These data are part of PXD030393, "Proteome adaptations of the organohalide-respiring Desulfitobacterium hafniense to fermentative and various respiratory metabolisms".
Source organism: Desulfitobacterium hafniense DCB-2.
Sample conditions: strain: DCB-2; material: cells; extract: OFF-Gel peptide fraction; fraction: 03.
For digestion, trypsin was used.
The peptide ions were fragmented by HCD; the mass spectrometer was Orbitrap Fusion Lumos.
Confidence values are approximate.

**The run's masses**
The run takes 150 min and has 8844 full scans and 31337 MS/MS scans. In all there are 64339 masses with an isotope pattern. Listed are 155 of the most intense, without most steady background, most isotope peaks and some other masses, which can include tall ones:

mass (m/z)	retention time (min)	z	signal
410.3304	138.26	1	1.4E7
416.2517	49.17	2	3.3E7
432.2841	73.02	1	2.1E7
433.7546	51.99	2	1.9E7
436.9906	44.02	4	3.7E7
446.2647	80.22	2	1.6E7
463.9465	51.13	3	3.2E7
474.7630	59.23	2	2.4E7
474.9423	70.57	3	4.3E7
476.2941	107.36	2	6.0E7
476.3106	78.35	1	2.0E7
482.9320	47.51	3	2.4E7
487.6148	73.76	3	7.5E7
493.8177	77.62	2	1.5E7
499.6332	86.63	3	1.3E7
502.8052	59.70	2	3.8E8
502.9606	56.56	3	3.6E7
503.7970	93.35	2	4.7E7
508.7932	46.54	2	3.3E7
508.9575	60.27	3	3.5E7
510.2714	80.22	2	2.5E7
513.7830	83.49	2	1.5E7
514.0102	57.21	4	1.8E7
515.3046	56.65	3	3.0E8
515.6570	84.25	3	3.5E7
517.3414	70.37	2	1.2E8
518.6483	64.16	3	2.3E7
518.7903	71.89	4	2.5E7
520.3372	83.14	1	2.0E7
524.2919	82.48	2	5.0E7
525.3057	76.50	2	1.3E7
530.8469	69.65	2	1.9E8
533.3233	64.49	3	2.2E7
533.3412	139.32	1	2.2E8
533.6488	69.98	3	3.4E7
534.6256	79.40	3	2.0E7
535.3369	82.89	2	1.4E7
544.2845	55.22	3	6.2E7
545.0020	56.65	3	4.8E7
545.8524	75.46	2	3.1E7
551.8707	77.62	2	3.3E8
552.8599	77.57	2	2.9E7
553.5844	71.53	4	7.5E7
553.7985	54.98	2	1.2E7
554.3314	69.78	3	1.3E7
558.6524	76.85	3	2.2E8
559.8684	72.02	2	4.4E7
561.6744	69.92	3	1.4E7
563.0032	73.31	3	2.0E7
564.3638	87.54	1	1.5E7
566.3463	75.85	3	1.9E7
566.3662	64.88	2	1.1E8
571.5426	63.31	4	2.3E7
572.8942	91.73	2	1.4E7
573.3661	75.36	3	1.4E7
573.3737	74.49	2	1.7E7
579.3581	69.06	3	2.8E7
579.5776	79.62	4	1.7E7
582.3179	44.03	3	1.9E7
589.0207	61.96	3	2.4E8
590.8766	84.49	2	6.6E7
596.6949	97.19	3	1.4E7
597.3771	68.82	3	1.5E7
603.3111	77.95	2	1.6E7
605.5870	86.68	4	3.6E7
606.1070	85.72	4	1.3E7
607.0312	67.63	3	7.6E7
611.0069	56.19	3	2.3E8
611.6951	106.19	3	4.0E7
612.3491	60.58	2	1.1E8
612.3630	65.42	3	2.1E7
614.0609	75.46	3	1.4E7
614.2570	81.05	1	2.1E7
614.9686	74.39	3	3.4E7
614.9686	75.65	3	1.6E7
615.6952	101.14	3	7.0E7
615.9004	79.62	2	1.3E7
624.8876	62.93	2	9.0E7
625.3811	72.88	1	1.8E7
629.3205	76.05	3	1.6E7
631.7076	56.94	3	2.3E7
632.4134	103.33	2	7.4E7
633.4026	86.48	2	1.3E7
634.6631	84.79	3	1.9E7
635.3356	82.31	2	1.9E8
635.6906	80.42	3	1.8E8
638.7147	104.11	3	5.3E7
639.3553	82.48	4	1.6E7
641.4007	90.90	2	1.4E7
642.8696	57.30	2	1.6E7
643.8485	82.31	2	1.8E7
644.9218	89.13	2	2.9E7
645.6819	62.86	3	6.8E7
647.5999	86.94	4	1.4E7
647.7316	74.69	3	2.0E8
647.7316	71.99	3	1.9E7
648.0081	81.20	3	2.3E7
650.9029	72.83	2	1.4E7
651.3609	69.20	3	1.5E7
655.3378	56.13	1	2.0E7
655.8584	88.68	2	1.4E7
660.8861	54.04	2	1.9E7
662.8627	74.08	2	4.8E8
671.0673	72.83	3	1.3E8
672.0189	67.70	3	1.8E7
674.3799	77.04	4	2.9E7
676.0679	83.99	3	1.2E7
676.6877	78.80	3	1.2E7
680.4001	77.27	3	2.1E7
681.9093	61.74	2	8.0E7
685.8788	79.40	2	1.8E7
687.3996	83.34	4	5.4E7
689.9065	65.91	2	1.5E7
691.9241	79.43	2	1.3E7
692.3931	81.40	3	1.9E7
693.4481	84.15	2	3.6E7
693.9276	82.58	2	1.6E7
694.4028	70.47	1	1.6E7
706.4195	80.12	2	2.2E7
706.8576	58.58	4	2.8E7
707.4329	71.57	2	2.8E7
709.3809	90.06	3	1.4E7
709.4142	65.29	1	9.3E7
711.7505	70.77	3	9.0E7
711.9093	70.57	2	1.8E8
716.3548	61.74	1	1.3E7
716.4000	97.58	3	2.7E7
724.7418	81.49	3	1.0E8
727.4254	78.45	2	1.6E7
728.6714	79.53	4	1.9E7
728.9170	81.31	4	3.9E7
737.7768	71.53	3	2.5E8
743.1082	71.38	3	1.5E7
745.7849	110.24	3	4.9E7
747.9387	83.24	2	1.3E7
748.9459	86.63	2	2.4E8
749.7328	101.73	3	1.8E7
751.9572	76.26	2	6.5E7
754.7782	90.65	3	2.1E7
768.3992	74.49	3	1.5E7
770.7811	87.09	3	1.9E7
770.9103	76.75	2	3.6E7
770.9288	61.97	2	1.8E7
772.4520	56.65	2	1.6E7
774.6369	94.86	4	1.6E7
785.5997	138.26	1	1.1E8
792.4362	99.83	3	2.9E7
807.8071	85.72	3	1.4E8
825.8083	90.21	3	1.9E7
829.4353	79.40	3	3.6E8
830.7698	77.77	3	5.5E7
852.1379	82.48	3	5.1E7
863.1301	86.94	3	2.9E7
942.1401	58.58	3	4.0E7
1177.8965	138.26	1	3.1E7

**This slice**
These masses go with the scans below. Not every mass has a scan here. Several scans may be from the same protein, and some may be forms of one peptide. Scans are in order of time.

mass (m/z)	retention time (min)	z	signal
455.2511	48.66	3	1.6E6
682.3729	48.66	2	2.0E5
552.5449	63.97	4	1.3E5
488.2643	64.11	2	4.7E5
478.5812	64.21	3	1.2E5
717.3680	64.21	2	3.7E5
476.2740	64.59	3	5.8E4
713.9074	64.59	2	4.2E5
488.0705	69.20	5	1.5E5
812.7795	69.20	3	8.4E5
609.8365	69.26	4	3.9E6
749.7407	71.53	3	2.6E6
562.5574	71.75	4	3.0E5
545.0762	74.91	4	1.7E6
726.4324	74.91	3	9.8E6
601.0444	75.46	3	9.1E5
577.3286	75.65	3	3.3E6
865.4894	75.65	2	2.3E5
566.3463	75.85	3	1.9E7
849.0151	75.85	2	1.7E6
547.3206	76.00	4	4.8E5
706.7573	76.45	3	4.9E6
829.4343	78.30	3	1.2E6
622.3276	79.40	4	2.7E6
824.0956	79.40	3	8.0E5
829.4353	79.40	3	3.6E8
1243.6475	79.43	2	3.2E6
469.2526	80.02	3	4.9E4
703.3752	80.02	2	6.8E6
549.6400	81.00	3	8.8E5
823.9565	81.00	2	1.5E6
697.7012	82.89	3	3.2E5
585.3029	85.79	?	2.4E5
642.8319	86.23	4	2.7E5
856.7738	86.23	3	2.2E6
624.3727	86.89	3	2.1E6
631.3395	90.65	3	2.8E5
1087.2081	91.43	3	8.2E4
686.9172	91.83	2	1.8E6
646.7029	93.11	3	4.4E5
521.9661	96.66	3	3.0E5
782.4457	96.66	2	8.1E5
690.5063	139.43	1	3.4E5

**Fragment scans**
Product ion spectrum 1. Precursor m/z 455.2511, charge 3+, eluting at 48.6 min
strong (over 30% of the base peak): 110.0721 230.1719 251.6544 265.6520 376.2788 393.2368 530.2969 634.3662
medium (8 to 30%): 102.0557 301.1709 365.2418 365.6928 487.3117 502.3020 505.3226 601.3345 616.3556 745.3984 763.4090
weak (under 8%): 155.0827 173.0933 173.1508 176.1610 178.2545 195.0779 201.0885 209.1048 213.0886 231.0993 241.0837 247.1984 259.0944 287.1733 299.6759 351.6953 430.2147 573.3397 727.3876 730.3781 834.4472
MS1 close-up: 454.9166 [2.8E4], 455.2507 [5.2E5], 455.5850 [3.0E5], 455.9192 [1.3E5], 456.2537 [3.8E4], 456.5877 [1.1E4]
Peaks accounted for: 102.0557 imm E, 110.0721 imm H, 173.0933 AE-CO internal, 201.0885 AE internal, 209.1048 HA internal, 230.1719 intact tag, 231.0993 EE-CO internal, 241.0837 EE-H2O internal, 259.0944 EE internal, 265.6520 b2(2+), 301.1709 b3(2+), 365.2418 a1, 365.6928 b4(2+), 376.2788 y1, 393.2368 b1, 430.2147 b5(2+), 487.3117 y2-H2O, 502.3020 a2, 505.3226 y2, 530.2969 b2, 573.3397 a3, 601.3345 b3, 616.3556 y3-H2O, 634.3662 y3, 730.3781 b4, 745.3984 y4-H2O, 763.4090 y4, 834.4472 y5
Best hit: [TMT6plex]-YHAEEEK[TMT6plex] - 99%
From: Phosphoglycerate kinase (pgk, B8FXW2)

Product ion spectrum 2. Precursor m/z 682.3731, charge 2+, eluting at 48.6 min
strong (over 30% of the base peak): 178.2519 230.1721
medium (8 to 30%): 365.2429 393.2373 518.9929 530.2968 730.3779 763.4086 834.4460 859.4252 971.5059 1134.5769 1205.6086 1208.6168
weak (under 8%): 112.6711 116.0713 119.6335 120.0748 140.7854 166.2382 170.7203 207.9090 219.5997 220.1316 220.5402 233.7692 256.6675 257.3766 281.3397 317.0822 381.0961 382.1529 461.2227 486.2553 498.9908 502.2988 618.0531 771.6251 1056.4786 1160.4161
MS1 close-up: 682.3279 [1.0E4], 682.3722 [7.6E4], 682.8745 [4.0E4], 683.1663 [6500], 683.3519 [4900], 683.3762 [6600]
The same neutral mass as scan 1, in a different charge state and at about the same time. Shared peaks include scan 1's b1, b2, b4, y4 and y5.
Peaks accounted for: 230.1721 intact tag, 365.2429 a1, 393.2373 b1, 486.2553 y6(2+), 502.2988 a2, 530.2968 b2, 730.3779 b4, 763.4086 y4, 834.4460 y5, 859.4252 b5, 971.5059 y6
Best hit: [TMT6plex]-YHAEEEK[TMT6plex] - 95%
From: Phosphoglycerate kinase (pgk, B8FXW2)

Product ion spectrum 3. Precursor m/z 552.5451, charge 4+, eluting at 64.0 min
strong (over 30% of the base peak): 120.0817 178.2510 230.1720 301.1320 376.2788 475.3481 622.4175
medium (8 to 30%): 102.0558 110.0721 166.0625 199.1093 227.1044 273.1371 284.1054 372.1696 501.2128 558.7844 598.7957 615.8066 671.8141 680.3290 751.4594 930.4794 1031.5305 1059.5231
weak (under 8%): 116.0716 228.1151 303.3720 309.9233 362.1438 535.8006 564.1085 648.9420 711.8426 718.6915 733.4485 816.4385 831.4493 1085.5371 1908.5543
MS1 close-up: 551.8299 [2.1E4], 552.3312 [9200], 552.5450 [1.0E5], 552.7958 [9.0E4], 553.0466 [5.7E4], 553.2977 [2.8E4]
Peaks accounted for: 102.0558 imm E, 110.0721 imm H, 120.0817 imm F, 199.1093 EP-CO internal, 227.1044 EP internal, 230.1720 intact tag, 273.1371 a2, 301.1320 b2, 372.1696 b3, 376.2788 y1, 475.3481 y2, 501.2128 b4, 558.7844 b7(2+), 615.8066 b8(2+), 622.4175 y3, 671.8141 b9-NH3(2+), 680.3290 b9(2+), 733.4485 y4-H2O, 751.4594 y4
Best hit: YHAEEEK[TMT6plex]NEPEFVK[TMT6plex] - 99%
From: Phosphoglycerate kinase (pgk, B8FXW2)

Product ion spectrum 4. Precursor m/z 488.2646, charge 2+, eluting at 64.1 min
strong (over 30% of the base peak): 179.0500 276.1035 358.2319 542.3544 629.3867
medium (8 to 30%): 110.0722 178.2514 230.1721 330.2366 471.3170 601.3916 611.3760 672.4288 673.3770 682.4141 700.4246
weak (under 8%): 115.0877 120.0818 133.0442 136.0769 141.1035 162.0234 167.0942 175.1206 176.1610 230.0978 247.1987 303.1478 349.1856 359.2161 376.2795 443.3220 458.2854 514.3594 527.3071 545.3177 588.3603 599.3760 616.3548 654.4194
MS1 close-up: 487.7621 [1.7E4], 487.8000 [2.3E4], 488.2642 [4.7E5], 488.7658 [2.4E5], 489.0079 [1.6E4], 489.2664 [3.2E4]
Peaks accounted for: 133.0442 imm C(cam), 179.0500 y1, 230.1721 intact tag, 276.1035 y2, 330.2366 a1, 358.2319 b1, 443.3220 a2, 471.3170 b2, 514.3594 a3, 542.3544 b3, 601.3916 a4, 611.3760 b4-H2O, 629.3867 b4, 672.4288 a5, 682.4141 b5-H2O, 700.4246 b5
Best hit: [TMT6plex]-QLASAPC[Carbamidomethyl] - 99%
From: Oxidoreductase FAD/NAD(P)-binding domain protein (Dhaf_3502, B8FQ59)

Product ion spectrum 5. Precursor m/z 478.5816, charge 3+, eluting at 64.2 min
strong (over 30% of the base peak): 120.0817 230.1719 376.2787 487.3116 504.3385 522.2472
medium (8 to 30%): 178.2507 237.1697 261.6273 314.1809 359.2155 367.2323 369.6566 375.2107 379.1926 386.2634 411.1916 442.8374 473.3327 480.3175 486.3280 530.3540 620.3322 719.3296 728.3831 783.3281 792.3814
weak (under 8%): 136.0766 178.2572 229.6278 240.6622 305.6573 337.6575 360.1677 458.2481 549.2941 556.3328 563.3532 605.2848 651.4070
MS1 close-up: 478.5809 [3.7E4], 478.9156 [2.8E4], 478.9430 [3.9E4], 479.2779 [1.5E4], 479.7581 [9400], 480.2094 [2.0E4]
Peaks accounted for: 120.0817 imm F, 230.1719 intact tag, 359.2155 b1, 376.2787 y1, 486.3280 y2-H2O, 487.3116 y2-NH3, 504.3385 y2, 522.2472 b2, 605.2848 b3-CH4SO, 651.4070 y3, 719.3296 b4-CH4SO, 783.3281 b4
Best hit: [TMT6plex]-EM[Dioxidation]M[Oxidation]NFQK[TMT6plex] - 90%
From: Flagellin (Dhaf_4189, B8FTV4)

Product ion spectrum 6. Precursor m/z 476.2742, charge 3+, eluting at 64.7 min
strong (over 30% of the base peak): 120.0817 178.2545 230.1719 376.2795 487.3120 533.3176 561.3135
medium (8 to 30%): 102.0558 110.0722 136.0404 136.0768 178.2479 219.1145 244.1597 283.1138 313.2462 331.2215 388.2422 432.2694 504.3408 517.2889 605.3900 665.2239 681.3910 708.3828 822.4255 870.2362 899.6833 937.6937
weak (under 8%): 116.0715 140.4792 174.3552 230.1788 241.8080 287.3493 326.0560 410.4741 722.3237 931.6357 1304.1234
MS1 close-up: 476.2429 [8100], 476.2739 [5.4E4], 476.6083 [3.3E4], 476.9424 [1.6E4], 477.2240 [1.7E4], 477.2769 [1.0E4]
Peaks accounted for: 102.0558 imm E, 120.0817 imm F, 230.1719 intact tag, 244.1597 y2-NH3(2+), 331.2215 b1, 376.2795 y1, 432.2694 b2, 487.3120 y2-NH3, 504.3408 y2, 533.3176 a3, 561.3135 b3, 605.3900 y3, 708.3828 b4, 822.4255 b5
Best hit: [TMT6plex]-TTEFNTQK[TMT6plex] - 99%
From: Flagellin (Dhaf_4189, B8FTV4)

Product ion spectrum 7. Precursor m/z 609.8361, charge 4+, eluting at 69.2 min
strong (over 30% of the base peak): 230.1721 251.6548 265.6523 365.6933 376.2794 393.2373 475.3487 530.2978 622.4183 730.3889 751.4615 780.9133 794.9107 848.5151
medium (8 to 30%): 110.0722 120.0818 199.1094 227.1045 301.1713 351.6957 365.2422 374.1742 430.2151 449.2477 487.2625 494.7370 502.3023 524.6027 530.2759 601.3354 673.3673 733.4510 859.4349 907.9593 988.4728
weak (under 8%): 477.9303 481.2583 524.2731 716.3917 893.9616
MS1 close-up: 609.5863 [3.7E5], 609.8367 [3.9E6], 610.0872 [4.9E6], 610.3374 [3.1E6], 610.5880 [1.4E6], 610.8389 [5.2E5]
Against scan 3, this peptide measures about 229.16 Da heavier. Shared peaks include scan 3's y1, y2, y3 and y4. Moved by the same mass, divided by the ion's charge: that scan's b2 to 530.2978, b3 to 601.3354, b7(2+) to 673.3673, b8(2+) to 730.3889, b9(2+) to 794.9107.
Peaks accounted for: 110.0722 imm H, 120.0818 imm F, 199.1094 EP-CO internal, 227.1045 EP internal, 230.1721 intact tag, 265.6523 b2(2+), 301.1713 b3(2+), 365.2422 a1, 365.6933 b4(2+), 374.1742 PEF internal, 376.2794 y1, 393.2373 b1, 430.2151 b5(2+), 449.2477 b7(3+), 475.3487 y2, 487.2625 b8(3+), 494.7370 b6(2+), 502.3023 a2, 530.2759 b9(3+), 530.2978 b2, 601.3354 b3, 622.4183 y3, 673.3673 b7(2+), 730.3889 b8(2+), 733.4510 y4-H2O, 751.4615 y4, 794.9107 b9(2+), 848.5151 y5, 907.9593 b11(2+), 988.4728 b6
Best hit: [TMT6plex]-YHAEEEK[TMT6plex]NEPEFVK[TMT6plex] - 99%
From: Phosphoglycerate kinase (pgk, B8FXW2)

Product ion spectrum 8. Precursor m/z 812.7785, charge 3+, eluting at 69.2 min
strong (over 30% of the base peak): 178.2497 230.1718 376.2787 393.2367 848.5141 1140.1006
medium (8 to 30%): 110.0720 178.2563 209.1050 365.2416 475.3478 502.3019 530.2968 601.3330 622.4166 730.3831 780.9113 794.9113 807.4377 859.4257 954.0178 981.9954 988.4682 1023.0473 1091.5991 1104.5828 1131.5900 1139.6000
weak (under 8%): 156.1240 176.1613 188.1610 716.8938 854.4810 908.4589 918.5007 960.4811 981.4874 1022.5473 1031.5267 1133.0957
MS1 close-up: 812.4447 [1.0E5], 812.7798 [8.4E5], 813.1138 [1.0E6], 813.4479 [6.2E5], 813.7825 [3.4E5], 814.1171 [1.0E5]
The same neutral mass as scan 7, at another charge and at about the same time. The peaks in common include scan 7's b2, b3, b6, b9(2+), y1, y2, y3 and y5.
Peaks accounted for: 110.0720 imm H, 209.1050 HA internal, 230.1718 intact tag, 365.2416 a1, 376.2787 y1, 393.2367 b1, 475.3478 y2, 502.3019 a2, 530.2968 b2, 601.3330 b3, 622.4166 y3, 730.3831 b4, 794.9113 b9(2+), 848.5141 y5, 859.4257 b5, 918.5007 y11(2+), 954.0178 y12(2+), 981.4874 b12(2+), 981.9954 b12(2+) 13C, 988.4682 b6, 1022.5473 y13(2+), 1023.0473 y13(2+) 13C, 1091.5991 y7
Best hit: [TMT6plex]-YHAEEEK[TMT6plex]NEPEFVK[TMT6plex] - 99%
From: Phosphoglycerate kinase (pgk, B8FXW2)

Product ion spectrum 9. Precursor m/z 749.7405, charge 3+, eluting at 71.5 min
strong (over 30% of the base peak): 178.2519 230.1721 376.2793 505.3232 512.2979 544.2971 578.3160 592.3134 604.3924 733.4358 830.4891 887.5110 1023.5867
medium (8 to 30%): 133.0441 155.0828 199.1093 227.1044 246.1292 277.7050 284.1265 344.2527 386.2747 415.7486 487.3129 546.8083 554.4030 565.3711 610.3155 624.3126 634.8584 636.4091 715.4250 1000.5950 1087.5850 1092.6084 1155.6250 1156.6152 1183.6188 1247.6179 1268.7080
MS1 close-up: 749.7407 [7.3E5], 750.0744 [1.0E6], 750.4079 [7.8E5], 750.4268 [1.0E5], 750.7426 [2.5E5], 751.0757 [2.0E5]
Peaks accounted for: 133.0441 imm C(cam), 155.0828 GP internal, 199.1093 PE-CO internal, 227.1044 PE internal, 230.1721 intact tag, 284.1265 GPE internal, 376.2793 y1, 386.2747 b1, 415.7486 y5(2+), 487.3129 y2-H2O, 505.3232 y2, 544.2971 b8(2+), 554.4030 a3, 565.3711 b3-NH3, 604.3924 y3, 624.3126 b9(2+), 636.4091 b4-NH3, 715.4250 y4-H2O, 733.4358 y4, 830.4891 y5, 887.5110 y6, 1000.5950 y7, 1023.5867 b8-CH4SO, 1087.5850 b8, 1183.6188 b9-CH4SO, 1247.6179 b9
Best hit: [TMT6plex]-RPVAM[Oxidation]ATDC[Carbamidomethyl]IGPEVEK[TMT6plex] - 99%
From: Phosphoglycerate kinase (pgk, B8FXW2)

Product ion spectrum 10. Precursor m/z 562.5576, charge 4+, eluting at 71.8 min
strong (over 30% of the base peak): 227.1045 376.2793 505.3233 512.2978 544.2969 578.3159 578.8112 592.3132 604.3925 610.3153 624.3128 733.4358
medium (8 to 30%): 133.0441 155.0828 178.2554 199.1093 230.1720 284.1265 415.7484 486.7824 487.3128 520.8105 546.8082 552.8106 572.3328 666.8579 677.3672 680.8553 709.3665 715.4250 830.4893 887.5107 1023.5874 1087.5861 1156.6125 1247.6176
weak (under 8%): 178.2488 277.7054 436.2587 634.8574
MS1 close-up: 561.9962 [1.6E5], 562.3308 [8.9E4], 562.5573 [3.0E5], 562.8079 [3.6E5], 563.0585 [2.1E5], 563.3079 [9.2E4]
Same neutral mass as scan 9, at another charge and at about the same time. Shared peaks include that scan's b9(2+), y1, y2, y3, y4, y5, y5(2+) and y6.
Peaks accounted for: 133.0441 imm C(cam), 155.0828 GP internal, 199.1093 PE-CO internal, 227.1045 PE internal, 230.1720 intact tag, 284.1265 GPE internal, 376.2793 y1, 415.7484 y5(2+), 436.2587 b6(2+), 486.7824 b7(2+), 487.3128 y2-H2O, 505.3233 y2, 544.2969 b8(2+), 604.3925 y3, 624.3128 b9(2+), 680.8553 b10(2+), 709.3665 b11(2+), 715.4250 y4-H2O, 733.4358 y4, 830.4893 y5, 887.5107 y6, 1023.5874 b8-CH4SO, 1087.5861 b8, 1247.6176 b9
Best hit: [TMT6plex]-RPVAM[Oxidation]ATDC[Carbamidomethyl]IGPEVEK[TMT6plex] - 99%
From: Phosphoglycerate kinase (pgk, B8FXW2)

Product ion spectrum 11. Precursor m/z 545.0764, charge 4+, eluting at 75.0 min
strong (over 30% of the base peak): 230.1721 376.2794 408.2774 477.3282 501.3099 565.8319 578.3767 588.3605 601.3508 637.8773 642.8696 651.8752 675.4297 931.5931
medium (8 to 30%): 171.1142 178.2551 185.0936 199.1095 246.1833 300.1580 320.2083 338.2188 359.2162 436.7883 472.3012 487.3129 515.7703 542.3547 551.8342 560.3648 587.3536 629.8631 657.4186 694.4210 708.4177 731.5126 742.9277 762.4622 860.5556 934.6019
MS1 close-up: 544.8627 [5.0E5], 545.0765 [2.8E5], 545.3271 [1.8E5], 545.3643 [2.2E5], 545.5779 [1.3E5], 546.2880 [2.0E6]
Peaks accounted for: 171.1142 PT-CO internal, 185.0936 SP internal, 199.1095 PT internal, 230.1721 intact tag, 300.1580 PTT internal, 338.2188 y4(2+), 376.2794 y1, 408.2774 b3(2+), 436.7883 b4(2+), 477.3282 y2, 501.3099 b5(2+), 560.3648 y3-H2O, 565.8319 b6(2+), 578.3767 y3, 601.3508 b7(2+), 642.8696 b8-H2O(2+), 651.8752 b8(2+), 657.4186 y4-H2O, 675.4297 y4, 708.4177 b9(2+), 742.9277 b10-H2O(2+), 762.4622 y5
Best hit: [TMT6plex]-LK[TMT6plex]DGEEATLSPTTK[TMT6plex] - 99%
From: Carboxyl-terminal protease (Dhaf_4739, B8FYY2)

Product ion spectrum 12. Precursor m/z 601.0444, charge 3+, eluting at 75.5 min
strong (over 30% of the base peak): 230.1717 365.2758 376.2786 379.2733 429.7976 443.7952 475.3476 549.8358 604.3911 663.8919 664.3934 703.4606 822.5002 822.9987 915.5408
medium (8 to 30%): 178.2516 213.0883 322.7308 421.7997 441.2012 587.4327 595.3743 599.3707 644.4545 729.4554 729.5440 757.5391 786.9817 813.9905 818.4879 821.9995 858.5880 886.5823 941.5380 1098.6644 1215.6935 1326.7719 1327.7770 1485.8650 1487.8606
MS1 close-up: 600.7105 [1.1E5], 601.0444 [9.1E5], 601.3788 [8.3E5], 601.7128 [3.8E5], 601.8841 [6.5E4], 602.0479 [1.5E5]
Peaks accounted for: 213.0883 PD internal, 230.1717 intact tag, 322.7308 b2(2+), 376.2786 y1, 379.2733 b3(2+), 441.2012 EPDV internal, 443.7952 b4(2+), 475.3476 y2, 549.8358 b6(2+), 587.4327 b1, 595.3743 precursor-NH3(3+), 599.3707 b7(2+), 604.3911 y3, 644.4545 b2, 663.8919 b8(2+), 664.3934 b8(2+) 13C, 703.4606 y4, 729.5440 a3, 757.5391 b3, 818.4879 y5, 858.5880 a4, 886.5823 b4, 915.5408 y6, 1098.6644 b6, 1326.7719 b8, 1327.7770 b8 13C
Best hit: [TMT6plex]-K[TMT6plex]GIEPDVEVK[TMT6plex] - 99%
From: Carboxyl-terminal protease (Dhaf_4739, B8FYY2)

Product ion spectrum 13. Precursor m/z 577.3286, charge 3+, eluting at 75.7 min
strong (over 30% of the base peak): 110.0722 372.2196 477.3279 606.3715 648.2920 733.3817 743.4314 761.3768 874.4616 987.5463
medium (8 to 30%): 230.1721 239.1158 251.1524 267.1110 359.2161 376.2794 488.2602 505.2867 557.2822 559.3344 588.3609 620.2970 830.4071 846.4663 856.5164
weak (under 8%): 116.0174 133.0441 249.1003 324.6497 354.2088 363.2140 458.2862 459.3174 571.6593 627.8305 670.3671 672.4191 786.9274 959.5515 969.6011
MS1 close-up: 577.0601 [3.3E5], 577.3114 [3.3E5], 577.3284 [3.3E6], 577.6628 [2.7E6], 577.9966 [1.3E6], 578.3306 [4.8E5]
Peaks accounted for: 110.0722 imm H, 133.0441 imm C(cam), 230.1721 intact tag, 239.1158 HE-CO internal, 249.1003 HE-H2O internal, 251.1524 LH internal, 267.1110 HE internal, 359.2161 b1, 363.2140 y4-H2O(2+), 372.2196 y4(2+), 376.2794 y1, 459.3174 y2-H2O, 477.3279 y2, 488.2602 b2, 588.3609 y3-H2O, 606.3715 y3, 620.2970 a3, 648.2920 b3, 733.3817 a4, 743.4314 y4, 761.3768 b4, 846.4663 a5, 856.5164 y5, 874.4616 b5, 959.5515 a6, 969.6011 y6, 987.5463 b6
Best hit: [TMT6plex]-EEC[Carbamidomethyl]ILLHETK[TMT6plex] - 99%
From: Rhamnan synthesis F (Dhaf_4462, B8FVR3)

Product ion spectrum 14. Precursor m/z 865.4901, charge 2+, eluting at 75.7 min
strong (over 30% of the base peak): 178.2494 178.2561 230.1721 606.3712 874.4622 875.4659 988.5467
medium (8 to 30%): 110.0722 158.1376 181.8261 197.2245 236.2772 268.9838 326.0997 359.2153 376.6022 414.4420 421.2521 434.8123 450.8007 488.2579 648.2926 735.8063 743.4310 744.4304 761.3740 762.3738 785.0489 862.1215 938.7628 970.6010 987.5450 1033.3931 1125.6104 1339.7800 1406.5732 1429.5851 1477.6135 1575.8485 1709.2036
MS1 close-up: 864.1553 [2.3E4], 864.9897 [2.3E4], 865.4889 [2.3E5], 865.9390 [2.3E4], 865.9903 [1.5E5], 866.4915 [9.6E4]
Same neutral mass as scan 13, in a different charge state and at about the same time. Recurring here: that scan's b1, b2, b3, b4, b5, b6, y3 and y4.
Peaks accounted for: 110.0722 imm H, 230.1721 intact tag, 359.2153 b1, 488.2579 b2, 606.3712 y3, 648.2926 b3, 743.4310 y4, 761.3740 b4, 874.4622 b5, 875.4659 b5 13C, 987.5450 b6
Best hit: [TMT6plex]-EEC[Carbamidomethyl]ILLHETK[TMT6plex] - 99%
From: Rhamnan synthesis F (Dhaf_4462, B8FVR3)

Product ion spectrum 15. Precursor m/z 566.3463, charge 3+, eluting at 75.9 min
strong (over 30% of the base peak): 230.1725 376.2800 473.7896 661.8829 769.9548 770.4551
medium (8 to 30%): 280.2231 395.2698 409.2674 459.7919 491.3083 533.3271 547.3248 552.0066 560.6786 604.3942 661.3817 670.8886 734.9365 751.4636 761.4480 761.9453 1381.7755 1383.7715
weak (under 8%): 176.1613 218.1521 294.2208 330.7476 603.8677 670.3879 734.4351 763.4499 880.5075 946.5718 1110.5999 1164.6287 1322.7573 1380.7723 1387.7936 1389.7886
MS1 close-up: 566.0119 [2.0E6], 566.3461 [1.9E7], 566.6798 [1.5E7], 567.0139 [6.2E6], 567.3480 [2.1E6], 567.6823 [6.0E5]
Peaks accounted for: 230.1725 intact tag, 294.2208 b1(2+), 376.2800 y1, 409.2674 b3(2+), 473.7896 b4(2+), 491.3083 y2, 547.3248 b5(2+), 603.8677 b6(2+), 604.3942 y3, 661.3817 b7(2+), 661.8829 b7(2+) 13C, 734.4351 y4-NH3, 751.4636 y4, 880.5075 y5, 946.5718 b4, 1110.5999 y7
Best hit: [TMT6plex]-K[TMT6plex]TEEFLDK[TMT6plex] - 99%
From: Protein O-D-mannosyltransferase (Dhaf_4667, B8FXR3)

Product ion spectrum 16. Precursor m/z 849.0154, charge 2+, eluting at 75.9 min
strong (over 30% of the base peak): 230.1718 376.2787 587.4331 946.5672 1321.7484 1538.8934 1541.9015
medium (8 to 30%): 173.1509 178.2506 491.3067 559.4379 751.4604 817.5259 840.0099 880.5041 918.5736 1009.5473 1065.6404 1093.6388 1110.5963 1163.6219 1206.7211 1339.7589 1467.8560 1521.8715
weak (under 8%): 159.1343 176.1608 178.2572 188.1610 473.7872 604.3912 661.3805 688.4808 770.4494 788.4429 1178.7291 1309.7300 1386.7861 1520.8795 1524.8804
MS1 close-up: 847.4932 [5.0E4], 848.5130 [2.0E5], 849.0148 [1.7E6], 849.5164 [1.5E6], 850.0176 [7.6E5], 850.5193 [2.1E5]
Same neutral mass as scan 15, at another charge and at about the same time. The peaks in common include scan 15's b4(2+), b7(2+), y1, y2, y3, y4, y5 and y7.
Peaks accounted for: 230.1718 intact tag, 376.2787 y1, 473.7872 b4(2+), 491.3067 y2, 559.4379 a1, 587.4331 b1, 604.3912 y3, 661.3805 b7(2+), 688.4808 b2, 751.4604 y4, 817.5259 b3, 840.0099 precursor-H2O(2+), 880.5041 y5, 918.5736 a4, 946.5672 b4, 1009.5473 y6, 1065.6404 a5, 1093.6388 b5, 1110.5963 y7, 1178.7291 a6, 1206.7211 b6, 1321.7484 b7
Best hit: [TMT6plex]-K[TMT6plex]TEEFLDK[TMT6plex] - 99%
From: Protein O-D-mannosyltransferase (Dhaf_4667, B8FXR3)

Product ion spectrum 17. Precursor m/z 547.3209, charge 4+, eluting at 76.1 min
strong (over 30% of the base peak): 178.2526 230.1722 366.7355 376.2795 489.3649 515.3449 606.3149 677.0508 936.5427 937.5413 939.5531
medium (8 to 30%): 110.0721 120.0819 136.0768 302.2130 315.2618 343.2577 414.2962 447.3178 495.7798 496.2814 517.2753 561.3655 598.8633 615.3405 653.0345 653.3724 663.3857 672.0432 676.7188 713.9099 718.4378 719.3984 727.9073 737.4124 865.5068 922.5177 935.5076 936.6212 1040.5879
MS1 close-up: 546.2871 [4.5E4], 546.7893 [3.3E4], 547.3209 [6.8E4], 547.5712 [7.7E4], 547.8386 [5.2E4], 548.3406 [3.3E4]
Peaks accounted for: 120.0819 imm F, 136.0768 imm Y, 230.1722 intact tag, 302.2130 y3(2+), 315.2618 a1, 343.2577 b1, 366.7355 y4(2+), 376.2795 y1, 414.2962 b2, 447.3178 y2, 495.7798 y6(2+), 496.2814 y6(2+) 13C, 561.3655 b3, 598.8633 b6(2+), 615.3405 y11(3+), 663.3857 b7(2+), 719.3984 b8-NH3(2+), 727.9073 b8(2+), 922.5177 y11(2+)
Best hit: [TMT6plex]-LAFYK[TMT6plex]DEEERAK[TMT6plex] - 99%
From: Oxidoreductase FAD/NAD(P)-binding domain protein (Dhaf_3502, B8FQ59)

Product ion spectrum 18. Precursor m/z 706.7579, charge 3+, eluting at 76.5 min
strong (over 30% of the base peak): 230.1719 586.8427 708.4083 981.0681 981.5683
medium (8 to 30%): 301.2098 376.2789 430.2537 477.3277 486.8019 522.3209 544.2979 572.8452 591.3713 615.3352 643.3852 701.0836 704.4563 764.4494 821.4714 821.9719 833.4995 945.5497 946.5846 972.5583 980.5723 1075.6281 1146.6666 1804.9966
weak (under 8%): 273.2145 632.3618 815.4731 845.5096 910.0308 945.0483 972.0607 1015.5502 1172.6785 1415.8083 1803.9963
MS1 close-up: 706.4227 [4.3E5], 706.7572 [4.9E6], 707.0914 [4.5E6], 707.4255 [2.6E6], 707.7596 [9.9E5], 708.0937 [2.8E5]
Peaks accounted for: 230.1719 intact tag, 273.2145 a1, 301.2098 b1, 376.2789 y1, 430.2537 b2, 477.3277 y2, 486.8019 b5(2+), 522.3209 b6(2+), 544.2979 b3, 586.8427 b7(2+), 591.3713 y3, 615.3352 b4, 643.3852 b8(2+), 701.0836 precursor-NH3(3+), 704.4563 y4, 764.4494 b10(2+), 821.4714 b11(2+), 821.9719 b11(2+) 13C, 833.4995 y5, 946.5846 y6, 1075.6281 y7, 1146.6666 y8, 1172.6785 b7
Best hit: [TMT6plex]-AENAK[TMT6plex]AEIELNTK[TMT6plex] - 99%
From: Flagellin (Dhaf_4189, B8FTV4)

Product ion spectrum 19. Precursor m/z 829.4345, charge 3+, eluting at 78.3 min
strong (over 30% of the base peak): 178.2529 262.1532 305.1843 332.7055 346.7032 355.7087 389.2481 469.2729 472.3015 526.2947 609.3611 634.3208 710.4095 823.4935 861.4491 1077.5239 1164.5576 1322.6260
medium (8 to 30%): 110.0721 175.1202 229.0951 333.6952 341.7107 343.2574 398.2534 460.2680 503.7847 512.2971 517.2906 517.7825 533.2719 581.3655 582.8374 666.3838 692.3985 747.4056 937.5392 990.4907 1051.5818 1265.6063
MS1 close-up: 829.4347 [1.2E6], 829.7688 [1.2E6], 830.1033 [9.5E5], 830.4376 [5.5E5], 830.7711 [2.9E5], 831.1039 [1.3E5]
Peaks accounted for: 110.0721 imm H, 175.1202 y1, 229.0951 NN internal, 262.1532 y2, 305.1843 b3(2+), 343.2574 b1, 346.7032 b4-H2O(2+), 355.7087 b4(2+), 460.2680 b6-H2O(2+), 469.2729 b6(2+), 472.3015 b2, 517.2906 b7-H2O(2+), 517.7825 b7-NH3(2+), 526.2947 b7(2+), 533.2719 y5, 581.3655 a3, 582.8374 b8(2+), 609.3611 b3, 634.3208 y6, 692.3985 b4-H2O, 710.4095 b4, 747.4056 y7, 823.4935 b5, 861.4491 y8, 937.5392 b6, 990.4907 y9, 1051.5818 b7, 1077.5239 y10, 1164.5576 y11, 1265.6063 y12, 1322.6260 y13
Best hit: [TMT6plex]-LEHTINNLGTSSENLTAAESR - 99%
From: Flagellin (Dhaf_4189, B8FTV4)

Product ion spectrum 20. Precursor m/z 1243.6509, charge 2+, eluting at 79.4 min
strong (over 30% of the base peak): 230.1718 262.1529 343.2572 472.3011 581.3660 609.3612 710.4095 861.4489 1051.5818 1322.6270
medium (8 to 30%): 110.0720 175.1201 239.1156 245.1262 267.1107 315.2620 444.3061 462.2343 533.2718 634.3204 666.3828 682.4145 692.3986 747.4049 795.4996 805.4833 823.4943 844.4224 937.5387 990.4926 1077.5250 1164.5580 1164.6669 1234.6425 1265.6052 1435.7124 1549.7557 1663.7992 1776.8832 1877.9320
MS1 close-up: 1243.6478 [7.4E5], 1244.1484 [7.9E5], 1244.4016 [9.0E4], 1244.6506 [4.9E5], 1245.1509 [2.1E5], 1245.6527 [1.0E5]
Same neutral mass as scan 19, in a different charge state. The peaks in common include that scan's y6, y7, y8, y9, y10, y11, y12 and y13.
Peaks accounted for: 110.0720 imm H, 175.1201 y1, 230.1718 intact tag, 239.1156 HT internal, 245.1262 y2-NH3, 262.1529 y2, 267.1107 EH internal, 315.2620 a1, 343.2572 b1, 444.3061 a2, 462.2343 y4, 472.3011 b2, 533.2718 y5, 581.3660 a3, 609.3612 b3, 634.3204 y6, 682.4145 a4, 692.3986 b4-H2O, 710.4095 b4, 747.4049 y7, 795.4996 a5, 805.4833 b5-H2O, 823.4943 b5, 844.4224 y8-NH3, 861.4489 y8, 937.5387 b6, 990.4926 y9, 1051.5818 b7, 1077.5250 y10, 1164.5580 y11, 1164.6669 b8, 1234.6425 precursor-H2O(2+), 1265.6052 y12, 1322.6270 y13, 1435.7124 y14, 1549.7557 y15, 1663.7992 y16, 1776.8832 y17, 1877.9320 y18
Best hit: [TMT6plex]-LEHTINNLGTSSENLTAAESR - 99%
From: Flagellin (Dhaf_4189, B8FTV4)

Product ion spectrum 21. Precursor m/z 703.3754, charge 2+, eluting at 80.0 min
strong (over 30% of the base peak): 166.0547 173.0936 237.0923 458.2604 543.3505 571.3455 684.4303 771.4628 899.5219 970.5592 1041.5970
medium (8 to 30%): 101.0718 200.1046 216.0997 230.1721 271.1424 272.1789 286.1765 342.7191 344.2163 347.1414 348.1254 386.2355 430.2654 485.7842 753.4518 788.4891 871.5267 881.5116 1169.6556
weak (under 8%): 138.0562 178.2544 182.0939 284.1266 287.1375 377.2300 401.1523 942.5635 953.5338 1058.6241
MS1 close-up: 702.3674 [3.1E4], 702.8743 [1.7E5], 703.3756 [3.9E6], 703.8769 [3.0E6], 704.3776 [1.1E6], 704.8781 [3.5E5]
Peaks accounted for: 101.0718 imm Q, 166.0547 y1, 173.0936 y2-CH4SO, 200.1046 QA internal, 216.0997 SQ internal, 230.1721 intact tag, 237.0923 y2, 271.1424 QAA internal, 287.1375 SQA internal, 344.2163 b1, 347.1414 y3-H2O, 348.1254 y3-NH3, 430.2654 a2, 458.2604 b2, 543.3505 a3, 571.3455 b3, 684.4303 b4, 753.4518 b5-H2O, 771.4628 b5, 871.5267 a6, 881.5116 b6-H2O, 899.5219 b6, 942.5635 a7, 953.5338 b7-NH3, 970.5592 b7, 1041.5970 b8, 1169.6556 b9
Best hit: [TMT6plex]-NNILSQAAQAM[Oxidation] - 99%
From: Flagellin (Dhaf_4189, B8FTV4)

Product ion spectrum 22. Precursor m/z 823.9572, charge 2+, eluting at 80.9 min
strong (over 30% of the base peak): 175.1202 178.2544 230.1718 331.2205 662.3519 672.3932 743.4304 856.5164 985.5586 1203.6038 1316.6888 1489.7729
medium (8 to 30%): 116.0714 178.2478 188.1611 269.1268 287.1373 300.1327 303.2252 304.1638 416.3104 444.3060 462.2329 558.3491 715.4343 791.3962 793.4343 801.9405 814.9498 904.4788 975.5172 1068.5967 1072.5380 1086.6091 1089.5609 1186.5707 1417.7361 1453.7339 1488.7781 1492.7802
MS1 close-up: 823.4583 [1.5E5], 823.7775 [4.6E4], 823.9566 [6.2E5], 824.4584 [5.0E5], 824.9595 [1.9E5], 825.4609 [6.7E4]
Peaks accounted for: 175.1202 y1, 230.1718 intact tag, 287.1373 y2-NH3, 300.1327 NNA internal, 303.2252 a1, 304.1638 y2, 331.2205 b1, 416.3104 a2, 444.3060 b2, 462.2329 y4, 558.3491 b3, 662.3519 y6, 672.3932 b4, 715.4343 a5, 743.4304 b5, 791.3962 y7, 814.9498 precursor-H2O(2+), 856.5164 b6, 904.4788 y8, 975.5172 y9, 985.5586 b7, 1068.5967 b8-H2O, 1072.5380 y10-NH3, 1086.6091 b8, 1089.5609 y10, 1186.5707 y11-NH3, 1203.6038 y11, 1316.6888 y12
Best hit: [TMT6plex]-TINNAIETVSAER - 99%
From: Flagellin (Dhaf_4189, B8FTV4)

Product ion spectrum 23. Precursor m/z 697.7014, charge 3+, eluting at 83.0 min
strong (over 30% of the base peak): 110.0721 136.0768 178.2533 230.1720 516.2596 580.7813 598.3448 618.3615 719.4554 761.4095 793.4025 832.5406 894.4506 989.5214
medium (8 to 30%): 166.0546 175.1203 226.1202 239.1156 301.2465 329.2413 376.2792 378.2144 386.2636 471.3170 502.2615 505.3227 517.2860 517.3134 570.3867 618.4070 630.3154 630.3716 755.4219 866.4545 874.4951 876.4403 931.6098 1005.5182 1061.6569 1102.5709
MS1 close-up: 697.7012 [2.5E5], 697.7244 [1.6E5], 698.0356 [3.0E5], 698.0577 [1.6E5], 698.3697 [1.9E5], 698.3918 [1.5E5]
Peaks accounted for: 110.0721 imm H, 136.0768 imm Y, 175.1203 y1, 230.1720 intact tag, 239.1156 HT internal, 301.2465 a1, 329.2413 b1, 378.2144 y7(2+), 386.2636 b2, 517.3134 y5, 598.3448 b4, 618.3615 y6, 755.4219 y7, 761.4095 b5, 874.4951 b6, 989.5214 b7, 1005.5182 y9, 1102.5709 y10
Best hit: [TMT6plex]-VGPDYIDPSYHTLATGR - 99%
From: Cobyrinate a,c-diamide synthase (cbiA, Q24Q43)

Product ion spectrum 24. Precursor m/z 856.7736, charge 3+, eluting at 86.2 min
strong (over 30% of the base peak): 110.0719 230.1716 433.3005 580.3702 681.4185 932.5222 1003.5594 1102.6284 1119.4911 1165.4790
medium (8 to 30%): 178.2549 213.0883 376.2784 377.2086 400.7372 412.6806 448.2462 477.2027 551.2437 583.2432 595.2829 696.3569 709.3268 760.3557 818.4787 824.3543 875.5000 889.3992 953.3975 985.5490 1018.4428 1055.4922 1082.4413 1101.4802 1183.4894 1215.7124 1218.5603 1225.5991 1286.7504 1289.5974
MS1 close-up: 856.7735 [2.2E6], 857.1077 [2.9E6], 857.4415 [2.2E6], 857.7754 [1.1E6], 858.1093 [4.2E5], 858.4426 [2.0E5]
Peaks accounted for: 110.0719 imm H, 230.1716 intact tag, 376.2784 y1, 377.2086 b1, 400.7372 y5-H2O(2+), 433.3005 y2, 448.2462 b2, 580.3702 y3, 595.2829 b3, 681.4185 y4, 709.3268 b4, 760.3557 b5-CH4SO, 818.4787 y5, 824.3543 b5, 875.5000 y6, 889.3992 b6-CH4SO, 932.5222 y7, 953.3975 b6, 985.5490 y8-H2O, 1003.5594 y8, 1018.4428 b7-CH4SO, 1082.4413 b7, 1102.6284 y9, 1119.4911 b8-CH4SO, 1165.4790 b8-H2O, 1183.4894 b8, 1215.7124 y10, 1218.5603 b9-CH4SO, 1286.7504 y11, 1289.5974 b10-CH4SO
Best hit: [TMT6plex]-M[Oxidation]AM[Oxidation]NDEETVALVAGGHTFGK[TMT6plex] - 99%
From: Catalase-peroxidase (katG, Q24YU1)

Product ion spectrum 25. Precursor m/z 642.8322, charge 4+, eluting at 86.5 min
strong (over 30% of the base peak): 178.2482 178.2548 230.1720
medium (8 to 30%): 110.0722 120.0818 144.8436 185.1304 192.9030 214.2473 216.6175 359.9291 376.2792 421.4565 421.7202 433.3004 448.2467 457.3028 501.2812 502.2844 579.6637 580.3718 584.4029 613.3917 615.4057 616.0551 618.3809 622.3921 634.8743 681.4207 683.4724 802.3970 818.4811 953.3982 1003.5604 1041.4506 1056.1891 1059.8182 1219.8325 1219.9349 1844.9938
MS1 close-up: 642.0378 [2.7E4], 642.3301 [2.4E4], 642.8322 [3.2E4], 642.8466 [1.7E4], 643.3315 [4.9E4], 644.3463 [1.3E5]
Same neutral mass as scan 24, at another charge and at about the same time. Recurring here: scan 24's b2, b6, y1, y2, y3, y4, y5 and y8.
Peaks accounted for: 110.0722 imm H, 120.0818 imm F, 230.1720 intact tag, 376.2792 y1, 433.3004 y2, 448.2467 b2, 502.2844 y8(2+), 580.3718 y3, 634.8743 y11-H2O(2+), 681.4207 y4, 818.4811 y5, 953.3982 b6, 1003.5604 y8
Best hit: [TMT6plex]-M[Oxidation]AM[Oxidation]NDEETVALVAGGHTFGK[TMT6plex] - 90%
From: Catalase-peroxidase (katG, Q24YU1)

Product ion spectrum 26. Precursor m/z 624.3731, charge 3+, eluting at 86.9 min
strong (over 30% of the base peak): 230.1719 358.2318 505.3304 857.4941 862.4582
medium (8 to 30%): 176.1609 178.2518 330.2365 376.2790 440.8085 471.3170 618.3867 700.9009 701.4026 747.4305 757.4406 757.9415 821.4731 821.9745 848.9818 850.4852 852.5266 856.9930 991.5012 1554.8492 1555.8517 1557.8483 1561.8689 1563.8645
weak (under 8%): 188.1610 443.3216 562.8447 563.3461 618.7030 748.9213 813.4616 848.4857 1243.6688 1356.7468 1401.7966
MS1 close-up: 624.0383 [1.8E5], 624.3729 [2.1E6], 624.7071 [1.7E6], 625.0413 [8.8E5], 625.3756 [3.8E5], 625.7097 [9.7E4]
Peaks accounted for: 230.1719 intact tag, 330.2365 a1, 358.2318 b1, 376.2790 y1, 440.8085 y3(2+), 443.3216 a2, 471.3170 b2, 505.3304 y4(2+), 562.8447 y5(2+), 563.3461 y5(2+) 13C, 618.3867 b3, 618.7030 precursor-NH3(3+), 700.9009 y7(2+), 701.4026 y7(2+) 13C, 747.4305 b4, 757.4406 y8(2+), 862.4582 b5, 991.5012 b6
Best hit: [TMT6plex]-QIFEDEFK[TMT6plex]K[TMT6plex] - 99%
From: GerMN domain-containing protein (Dhaf_0896, B8FY72)

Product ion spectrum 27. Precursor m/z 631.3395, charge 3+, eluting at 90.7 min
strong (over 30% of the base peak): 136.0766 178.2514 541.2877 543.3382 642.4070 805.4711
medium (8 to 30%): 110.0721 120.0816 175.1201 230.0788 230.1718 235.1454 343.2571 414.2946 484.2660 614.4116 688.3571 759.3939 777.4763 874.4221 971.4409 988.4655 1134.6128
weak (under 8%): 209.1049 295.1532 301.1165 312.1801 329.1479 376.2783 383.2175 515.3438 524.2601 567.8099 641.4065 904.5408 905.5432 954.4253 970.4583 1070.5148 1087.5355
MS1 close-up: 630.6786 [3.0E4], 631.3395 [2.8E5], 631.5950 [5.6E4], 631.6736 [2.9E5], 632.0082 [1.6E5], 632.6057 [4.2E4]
Peaks accounted for: 110.0721 imm H, 120.0816 imm F, 136.0766 imm Y, 175.1201 y1, 209.1049 AH internal, 230.0788 ND internal, 230.1718 intact tag, 295.1532 y2-NH3, 301.1165 NDA internal, 312.1801 y2, 329.1479 VND internal, 343.2571 b1, 383.2175 y3, 414.2946 b2, 484.2660 y4, 515.3438 a3, 524.2601 y5-NH3, 541.2877 y5, 543.3382 b3, 614.4116 a4, 642.4070 b4, 688.3571 y6, 759.3939 y7, 777.4763 a5, 805.4711 b5, 874.4221 y8, 904.5408 b6, 905.5432 b6 13C, 970.4583 y9-H2O, 971.4409 y9-NH3, 988.4655 y9, 1070.5148 y10-NH3, 1087.5355 y10
Best hit: [TMT6plex]-LAEVYVNDAFGTAHR - 99%
From: Phosphoglycerate kinase (pgk, B8FXW2)

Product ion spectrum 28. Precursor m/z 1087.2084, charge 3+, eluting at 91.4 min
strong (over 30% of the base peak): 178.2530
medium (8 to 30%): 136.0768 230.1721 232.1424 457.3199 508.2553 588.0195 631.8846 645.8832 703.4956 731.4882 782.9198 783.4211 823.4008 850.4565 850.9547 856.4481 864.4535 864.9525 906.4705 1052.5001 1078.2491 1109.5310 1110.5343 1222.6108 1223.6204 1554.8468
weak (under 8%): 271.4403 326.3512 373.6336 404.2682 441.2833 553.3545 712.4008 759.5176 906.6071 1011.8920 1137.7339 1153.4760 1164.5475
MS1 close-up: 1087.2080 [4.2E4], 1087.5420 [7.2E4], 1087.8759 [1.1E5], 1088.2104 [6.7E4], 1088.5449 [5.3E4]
Peaks accounted for: 136.0768 imm Y, 230.1721 intact tag, 232.1424 y2, 508.2553 y4, 645.8832 b8(2+), 703.4956 a3, 731.4882 b3, 782.9198 b11(2+), 783.4211 b11(2+) 13C, 823.4008 y7, 864.4535 b12(2+), 864.9525 b12(2+) 13C, 1052.5001 y9, 1109.5310 y10, 1110.5343 y10 13C, 1222.6108 y11, 1223.6204 y11 13C
Best hit: [TMT6plex]-SGK[TMT6plex]PIYGEC[Carbamidomethyl]GGYM[Oxidation]YLGTQVTDFEGR - 90%
From: Cobyrinate a,c-diamide synthase (cbiA, Q24Q43)

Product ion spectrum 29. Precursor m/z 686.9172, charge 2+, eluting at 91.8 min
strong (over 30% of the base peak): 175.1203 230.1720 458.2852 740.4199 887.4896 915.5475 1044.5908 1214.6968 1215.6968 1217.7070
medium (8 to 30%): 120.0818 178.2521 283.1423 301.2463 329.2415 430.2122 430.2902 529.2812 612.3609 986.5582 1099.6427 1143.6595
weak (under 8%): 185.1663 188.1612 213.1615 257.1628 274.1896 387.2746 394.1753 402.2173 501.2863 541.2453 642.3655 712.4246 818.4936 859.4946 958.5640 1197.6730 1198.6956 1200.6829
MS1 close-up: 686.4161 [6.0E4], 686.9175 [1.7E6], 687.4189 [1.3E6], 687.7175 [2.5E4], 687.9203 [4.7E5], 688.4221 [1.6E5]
Peaks accounted for: 120.0818 imm F, 175.1203 y1, 185.1663 VI-CO internal, 213.1615 VI internal, 230.1720 intact tag, 257.1628 y2-NH3, 274.1896 y2, 283.1423 PGQ internal, 301.2463 a1, 329.2415 b1, 387.2746 y3, 430.2122 PGQF internal, 430.2902 a2, 458.2852 b2, 529.2812 PGQFV internal, 612.3609 b4, 642.3655 PGQFVI internal, 712.4246 a5, 740.4199 b5, 818.4936 y7, 859.4946 a6, 887.4896 b6, 915.5475 y8, 958.5640 a7, 986.5582 b7, 1044.5908 y9, 1099.6427 b8
Best hit: [TMT6plex]-VEPGQFVIVR - 99%
From: Oxidoreductase FAD/NAD(P)-binding domain protein (Dhaf_3502, B8FQ59)

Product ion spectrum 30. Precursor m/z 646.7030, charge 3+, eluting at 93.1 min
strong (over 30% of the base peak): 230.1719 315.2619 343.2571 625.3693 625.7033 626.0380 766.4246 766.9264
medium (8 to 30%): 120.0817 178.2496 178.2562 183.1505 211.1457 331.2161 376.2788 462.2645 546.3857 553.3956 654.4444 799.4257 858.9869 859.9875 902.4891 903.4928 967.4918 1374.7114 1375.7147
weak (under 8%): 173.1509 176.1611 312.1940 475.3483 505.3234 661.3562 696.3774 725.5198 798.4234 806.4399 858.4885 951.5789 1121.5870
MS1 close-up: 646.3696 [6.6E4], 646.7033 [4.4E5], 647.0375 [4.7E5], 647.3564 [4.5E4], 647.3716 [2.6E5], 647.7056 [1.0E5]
Peaks accounted for: 120.0817 imm F, 230.1719 intact tag, 312.1940 PLT internal, 315.2619 a1, 331.2161 y3(2+), 343.2571 b1, 376.2788 y1, 462.2645 y5(2+), 505.3234 y2, 553.3956 b3, 625.3693 precursor-CH4SO(3+), 625.7033 precursor-CH4SO(3+) 13C, 626.0380 precursor-CH4SO(3+) 13C2, 654.4444 b4, 766.4246 y11-CH4SO(2+), 766.9264 y11-CH4SO(2+) 13C, 798.4234 y11(2+), 951.5789 b7-CH4SO, 1121.5870 y7-CH4SO
Best hit: [TMT6plex]-IPLTVM[Oxidation]DFDREK[TMT6plex] - 99%
From: Oxidoreductase FAD/NAD(P)-binding domain protein (Dhaf_3502, B8FQ59)

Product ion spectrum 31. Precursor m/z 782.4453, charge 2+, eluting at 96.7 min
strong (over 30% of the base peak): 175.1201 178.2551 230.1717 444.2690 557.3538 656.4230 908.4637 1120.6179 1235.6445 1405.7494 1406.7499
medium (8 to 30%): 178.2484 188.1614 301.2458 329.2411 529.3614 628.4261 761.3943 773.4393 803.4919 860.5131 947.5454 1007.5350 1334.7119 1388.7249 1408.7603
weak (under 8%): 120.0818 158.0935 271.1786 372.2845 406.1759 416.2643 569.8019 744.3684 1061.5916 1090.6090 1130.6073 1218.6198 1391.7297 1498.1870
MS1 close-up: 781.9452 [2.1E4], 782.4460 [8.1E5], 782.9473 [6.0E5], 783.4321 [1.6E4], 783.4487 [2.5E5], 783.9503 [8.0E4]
Peaks accounted for: 120.0818 imm F, 158.0935 y1-NH3, 175.1201 y1, 230.1717 intact tag, 271.1786 y2-NH3, 301.2458 a1, 329.2411 b1, 406.1759 FGSN internal, 416.2643 y3, 444.2690 b2, 529.3614 a3, 557.3538 b3, 628.4261 a4, 656.4230 b4, 744.3684 y7-NH3, 761.3943 y7, 773.4393 precursor-H2O(2+), 803.4919 b5, 860.5131 b6, 908.4637 y8, 947.5454 b7, 1007.5350 y9, 1061.5916 b8, 1120.6179 y10, 1130.6073 b9-H2O, 1218.6198 y11-NH3, 1235.6445 y11
Best hit: [TMT6plex]-VDLVFGSNSQLR - 99%
From: Catalase-peroxidase (katG, Q24YU1)

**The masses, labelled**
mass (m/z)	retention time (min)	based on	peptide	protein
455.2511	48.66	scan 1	[TMT6plex]-YHAEEEK[TMT6plex]	pgk
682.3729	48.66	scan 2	[TMT6plex]-YHAEEEK[TMT6plex]	pgk
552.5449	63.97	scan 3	YHAEEEK[TMT6plex]NEPEFVK[TMT6plex]	pgk
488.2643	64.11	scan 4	[TMT6plex]-QLASAPC[Carbamidomethyl]	Oxidoreductase FAD/NAD(P)-binding domain protein (B8FQ59)
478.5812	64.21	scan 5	[TMT6plex]-EM[Dioxidation]M[Oxidation]NFQK[TMT6plex]	Flagellin (B8FTV4)
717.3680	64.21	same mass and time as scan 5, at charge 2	[TMT6plex]-EM[Dioxidation]M[Oxidation]NFQK[TMT6plex]	Flagellin (B8FTV4)
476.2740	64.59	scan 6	[TMT6plex]-TTEFNTQK[TMT6plex]	Flagellin (B8FTV4)
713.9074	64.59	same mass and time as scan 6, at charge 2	[TMT6plex]-TTEFNTQK[TMT6plex]	Flagellin (B8FTV4)
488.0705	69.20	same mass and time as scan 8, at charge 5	[TMT6plex]-YHAEEEK[TMT6plex]NEPEFVK[TMT6plex]	pgk
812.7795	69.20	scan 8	[TMT6plex]-YHAEEEK[TMT6plex]NEPEFVK[TMT6plex]	pgk
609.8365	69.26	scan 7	[TMT6plex]-YHAEEEK[TMT6plex]NEPEFVK[TMT6plex]	pgk
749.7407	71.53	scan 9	[TMT6plex]-RPVAM[Oxidation]ATDC[Carbamidomethyl]IGPEVEK[TMT6plex]	pgk
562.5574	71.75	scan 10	[TMT6plex]-RPVAM[Oxidation]ATDC[Carbamidomethyl]IGPEVEK[TMT6plex]	pgk
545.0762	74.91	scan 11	[TMT6plex]-LK[TMT6plex]DGEEATLSPTTK[TMT6plex]	Carboxyl-terminal protease (B8FYY2)
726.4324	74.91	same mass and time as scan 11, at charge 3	[TMT6plex]-LK[TMT6plex]DGEEATLSPTTK[TMT6plex]	Carboxyl-terminal protease (B8FYY2)
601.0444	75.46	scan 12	[TMT6plex]-K[TMT6plex]GIEPDVEVK[TMT6plex]	Carboxyl-terminal protease (B8FYY2)
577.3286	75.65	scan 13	[TMT6plex]-EEC[Carbamidomethyl]ILLHETK[TMT6plex]	Rhamnan synthesis F (B8FVR3)
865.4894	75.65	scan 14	[TMT6plex]-EEC[Carbamidomethyl]ILLHETK[TMT6plex]	Rhamnan synthesis F (B8FVR3)
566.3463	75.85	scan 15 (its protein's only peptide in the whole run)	[TMT6plex]-K[TMT6plex]TEEFLDK[TMT6plex]	Protein O-D-mannosyltransferase (B8FXR3) (rests on one peptide)
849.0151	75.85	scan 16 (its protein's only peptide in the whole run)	[TMT6plex]-K[TMT6plex]TEEFLDK[TMT6plex]	Protein O-D-mannosyltransferase (B8FXR3) (rests on one peptide)
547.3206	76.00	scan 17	[TMT6plex]-LAFYK[TMT6plex]DEEERAK[TMT6plex]	Oxidoreductase FAD/NAD(P)-binding domain protein (B8FQ59)
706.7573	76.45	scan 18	[TMT6plex]-AENAK[TMT6plex]AEIELNTK[TMT6plex]	Flagellin (B8FTV4)
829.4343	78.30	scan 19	[TMT6plex]-LEHTINNLGTSSENLTAAESR	Flagellin (B8FTV4)
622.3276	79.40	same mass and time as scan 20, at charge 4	[TMT6plex]-LEHTINNLGTSSENLTAAESR	Flagellin (B8FTV4)
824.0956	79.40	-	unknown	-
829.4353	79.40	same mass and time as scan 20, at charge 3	[TMT6plex]-LEHTINNLGTSSENLTAAESR	Flagellin (B8FTV4)
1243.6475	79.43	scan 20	[TMT6plex]-LEHTINNLGTSSENLTAAESR	Flagellin (B8FTV4)
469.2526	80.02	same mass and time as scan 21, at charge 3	[TMT6plex]-NNILSQAAQAM[Oxidation]	Flagellin (B8FTV4)
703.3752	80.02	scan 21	[TMT6plex]-NNILSQAAQAM[Oxidation]	Flagellin (B8FTV4)
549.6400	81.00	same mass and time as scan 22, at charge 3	[TMT6plex]-TINNAIETVSAER	Flagellin (B8FTV4)
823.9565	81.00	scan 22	[TMT6plex]-TINNAIETVSAER	Flagellin (B8FTV4)
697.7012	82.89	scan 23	[TMT6plex]-VGPDYIDPSYHTLATGR	cbiA
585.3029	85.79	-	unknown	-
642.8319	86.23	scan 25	[TMT6plex]-M[Oxidation]AM[Oxidation]NDEETVALVAGGHTFGK[TMT6plex]	katG
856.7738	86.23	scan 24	[TMT6plex]-M[Oxidation]AM[Oxidation]NDEETVALVAGGHTFGK[TMT6plex]	katG
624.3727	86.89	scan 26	[TMT6plex]-QIFEDEFK[TMT6plex]K[TMT6plex]	GerMN domain-containing protein (B8FY72)
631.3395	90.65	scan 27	[TMT6plex]-LAEVYVNDAFGTAHR	pgk
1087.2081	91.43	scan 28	[TMT6plex]-SGK[TMT6plex]PIYGEC[Carbamidomethyl]GGYM[Oxidation]YLGTQVTDFEGR	cbiA
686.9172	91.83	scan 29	[TMT6plex]-VEPGQFVIVR	Oxidoreductase FAD/NAD(P)-binding domain protein (B8FQ59)
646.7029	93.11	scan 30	[TMT6plex]-IPLTVM[Oxidation]DFDREK[TMT6plex]	Oxidoreductase FAD/NAD(P)-binding domain protein (B8FQ59)
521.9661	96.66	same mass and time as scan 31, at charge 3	[TMT6plex]-VDLVFGSNSQLR	katG
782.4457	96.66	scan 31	[TMT6plex]-VDLVFGSNSQLR	katG
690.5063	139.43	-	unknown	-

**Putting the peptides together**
- Scans 1, 2, 3, 7, 8, 9, 10 and 27: 4 peptides of Phosphoglycerate kinase (pgk, B8FXW2). These scans cover residues 88-103, 121-134 and 139-153 of its 395 residues.
- Scans 4, 17, 29 and 30: 4 peptides of Oxidoreductase FAD/NAD(P)-binding domain protein (Dhaf_3502, B8FQ59). These scans cover residues 9-15, 30-39, 47-58 and 259-270 of its 282 residues.
- Scans 5, 6, 18, 19, 20, 21 and 22: 6 peptides of Flagellin (Dhaf_4189, B8FTV4). These scans cover residues 127-134, 146-158, 301-313, 323-343 and 352-369 of its 385 residues.
- Scans 11 and 12: 2 peptides of Carboxyl-terminal protease (Dhaf_4739, B8FYY2). These scans cover residues 354-377 of its 395 residues.
- Scans 23 and 28: 2 peptides of Cobyrinate a,c-diamide synthase (cbiA, Q24Q43). These scans cover residues 46-62 and 357-381 of its 491 residues.
- Scans 24, 25 and 31: 2 peptides of Catalase-peroxidase (katG, Q24YU1). These scans cover residues 244-263 and 684-695 of its 730 residues.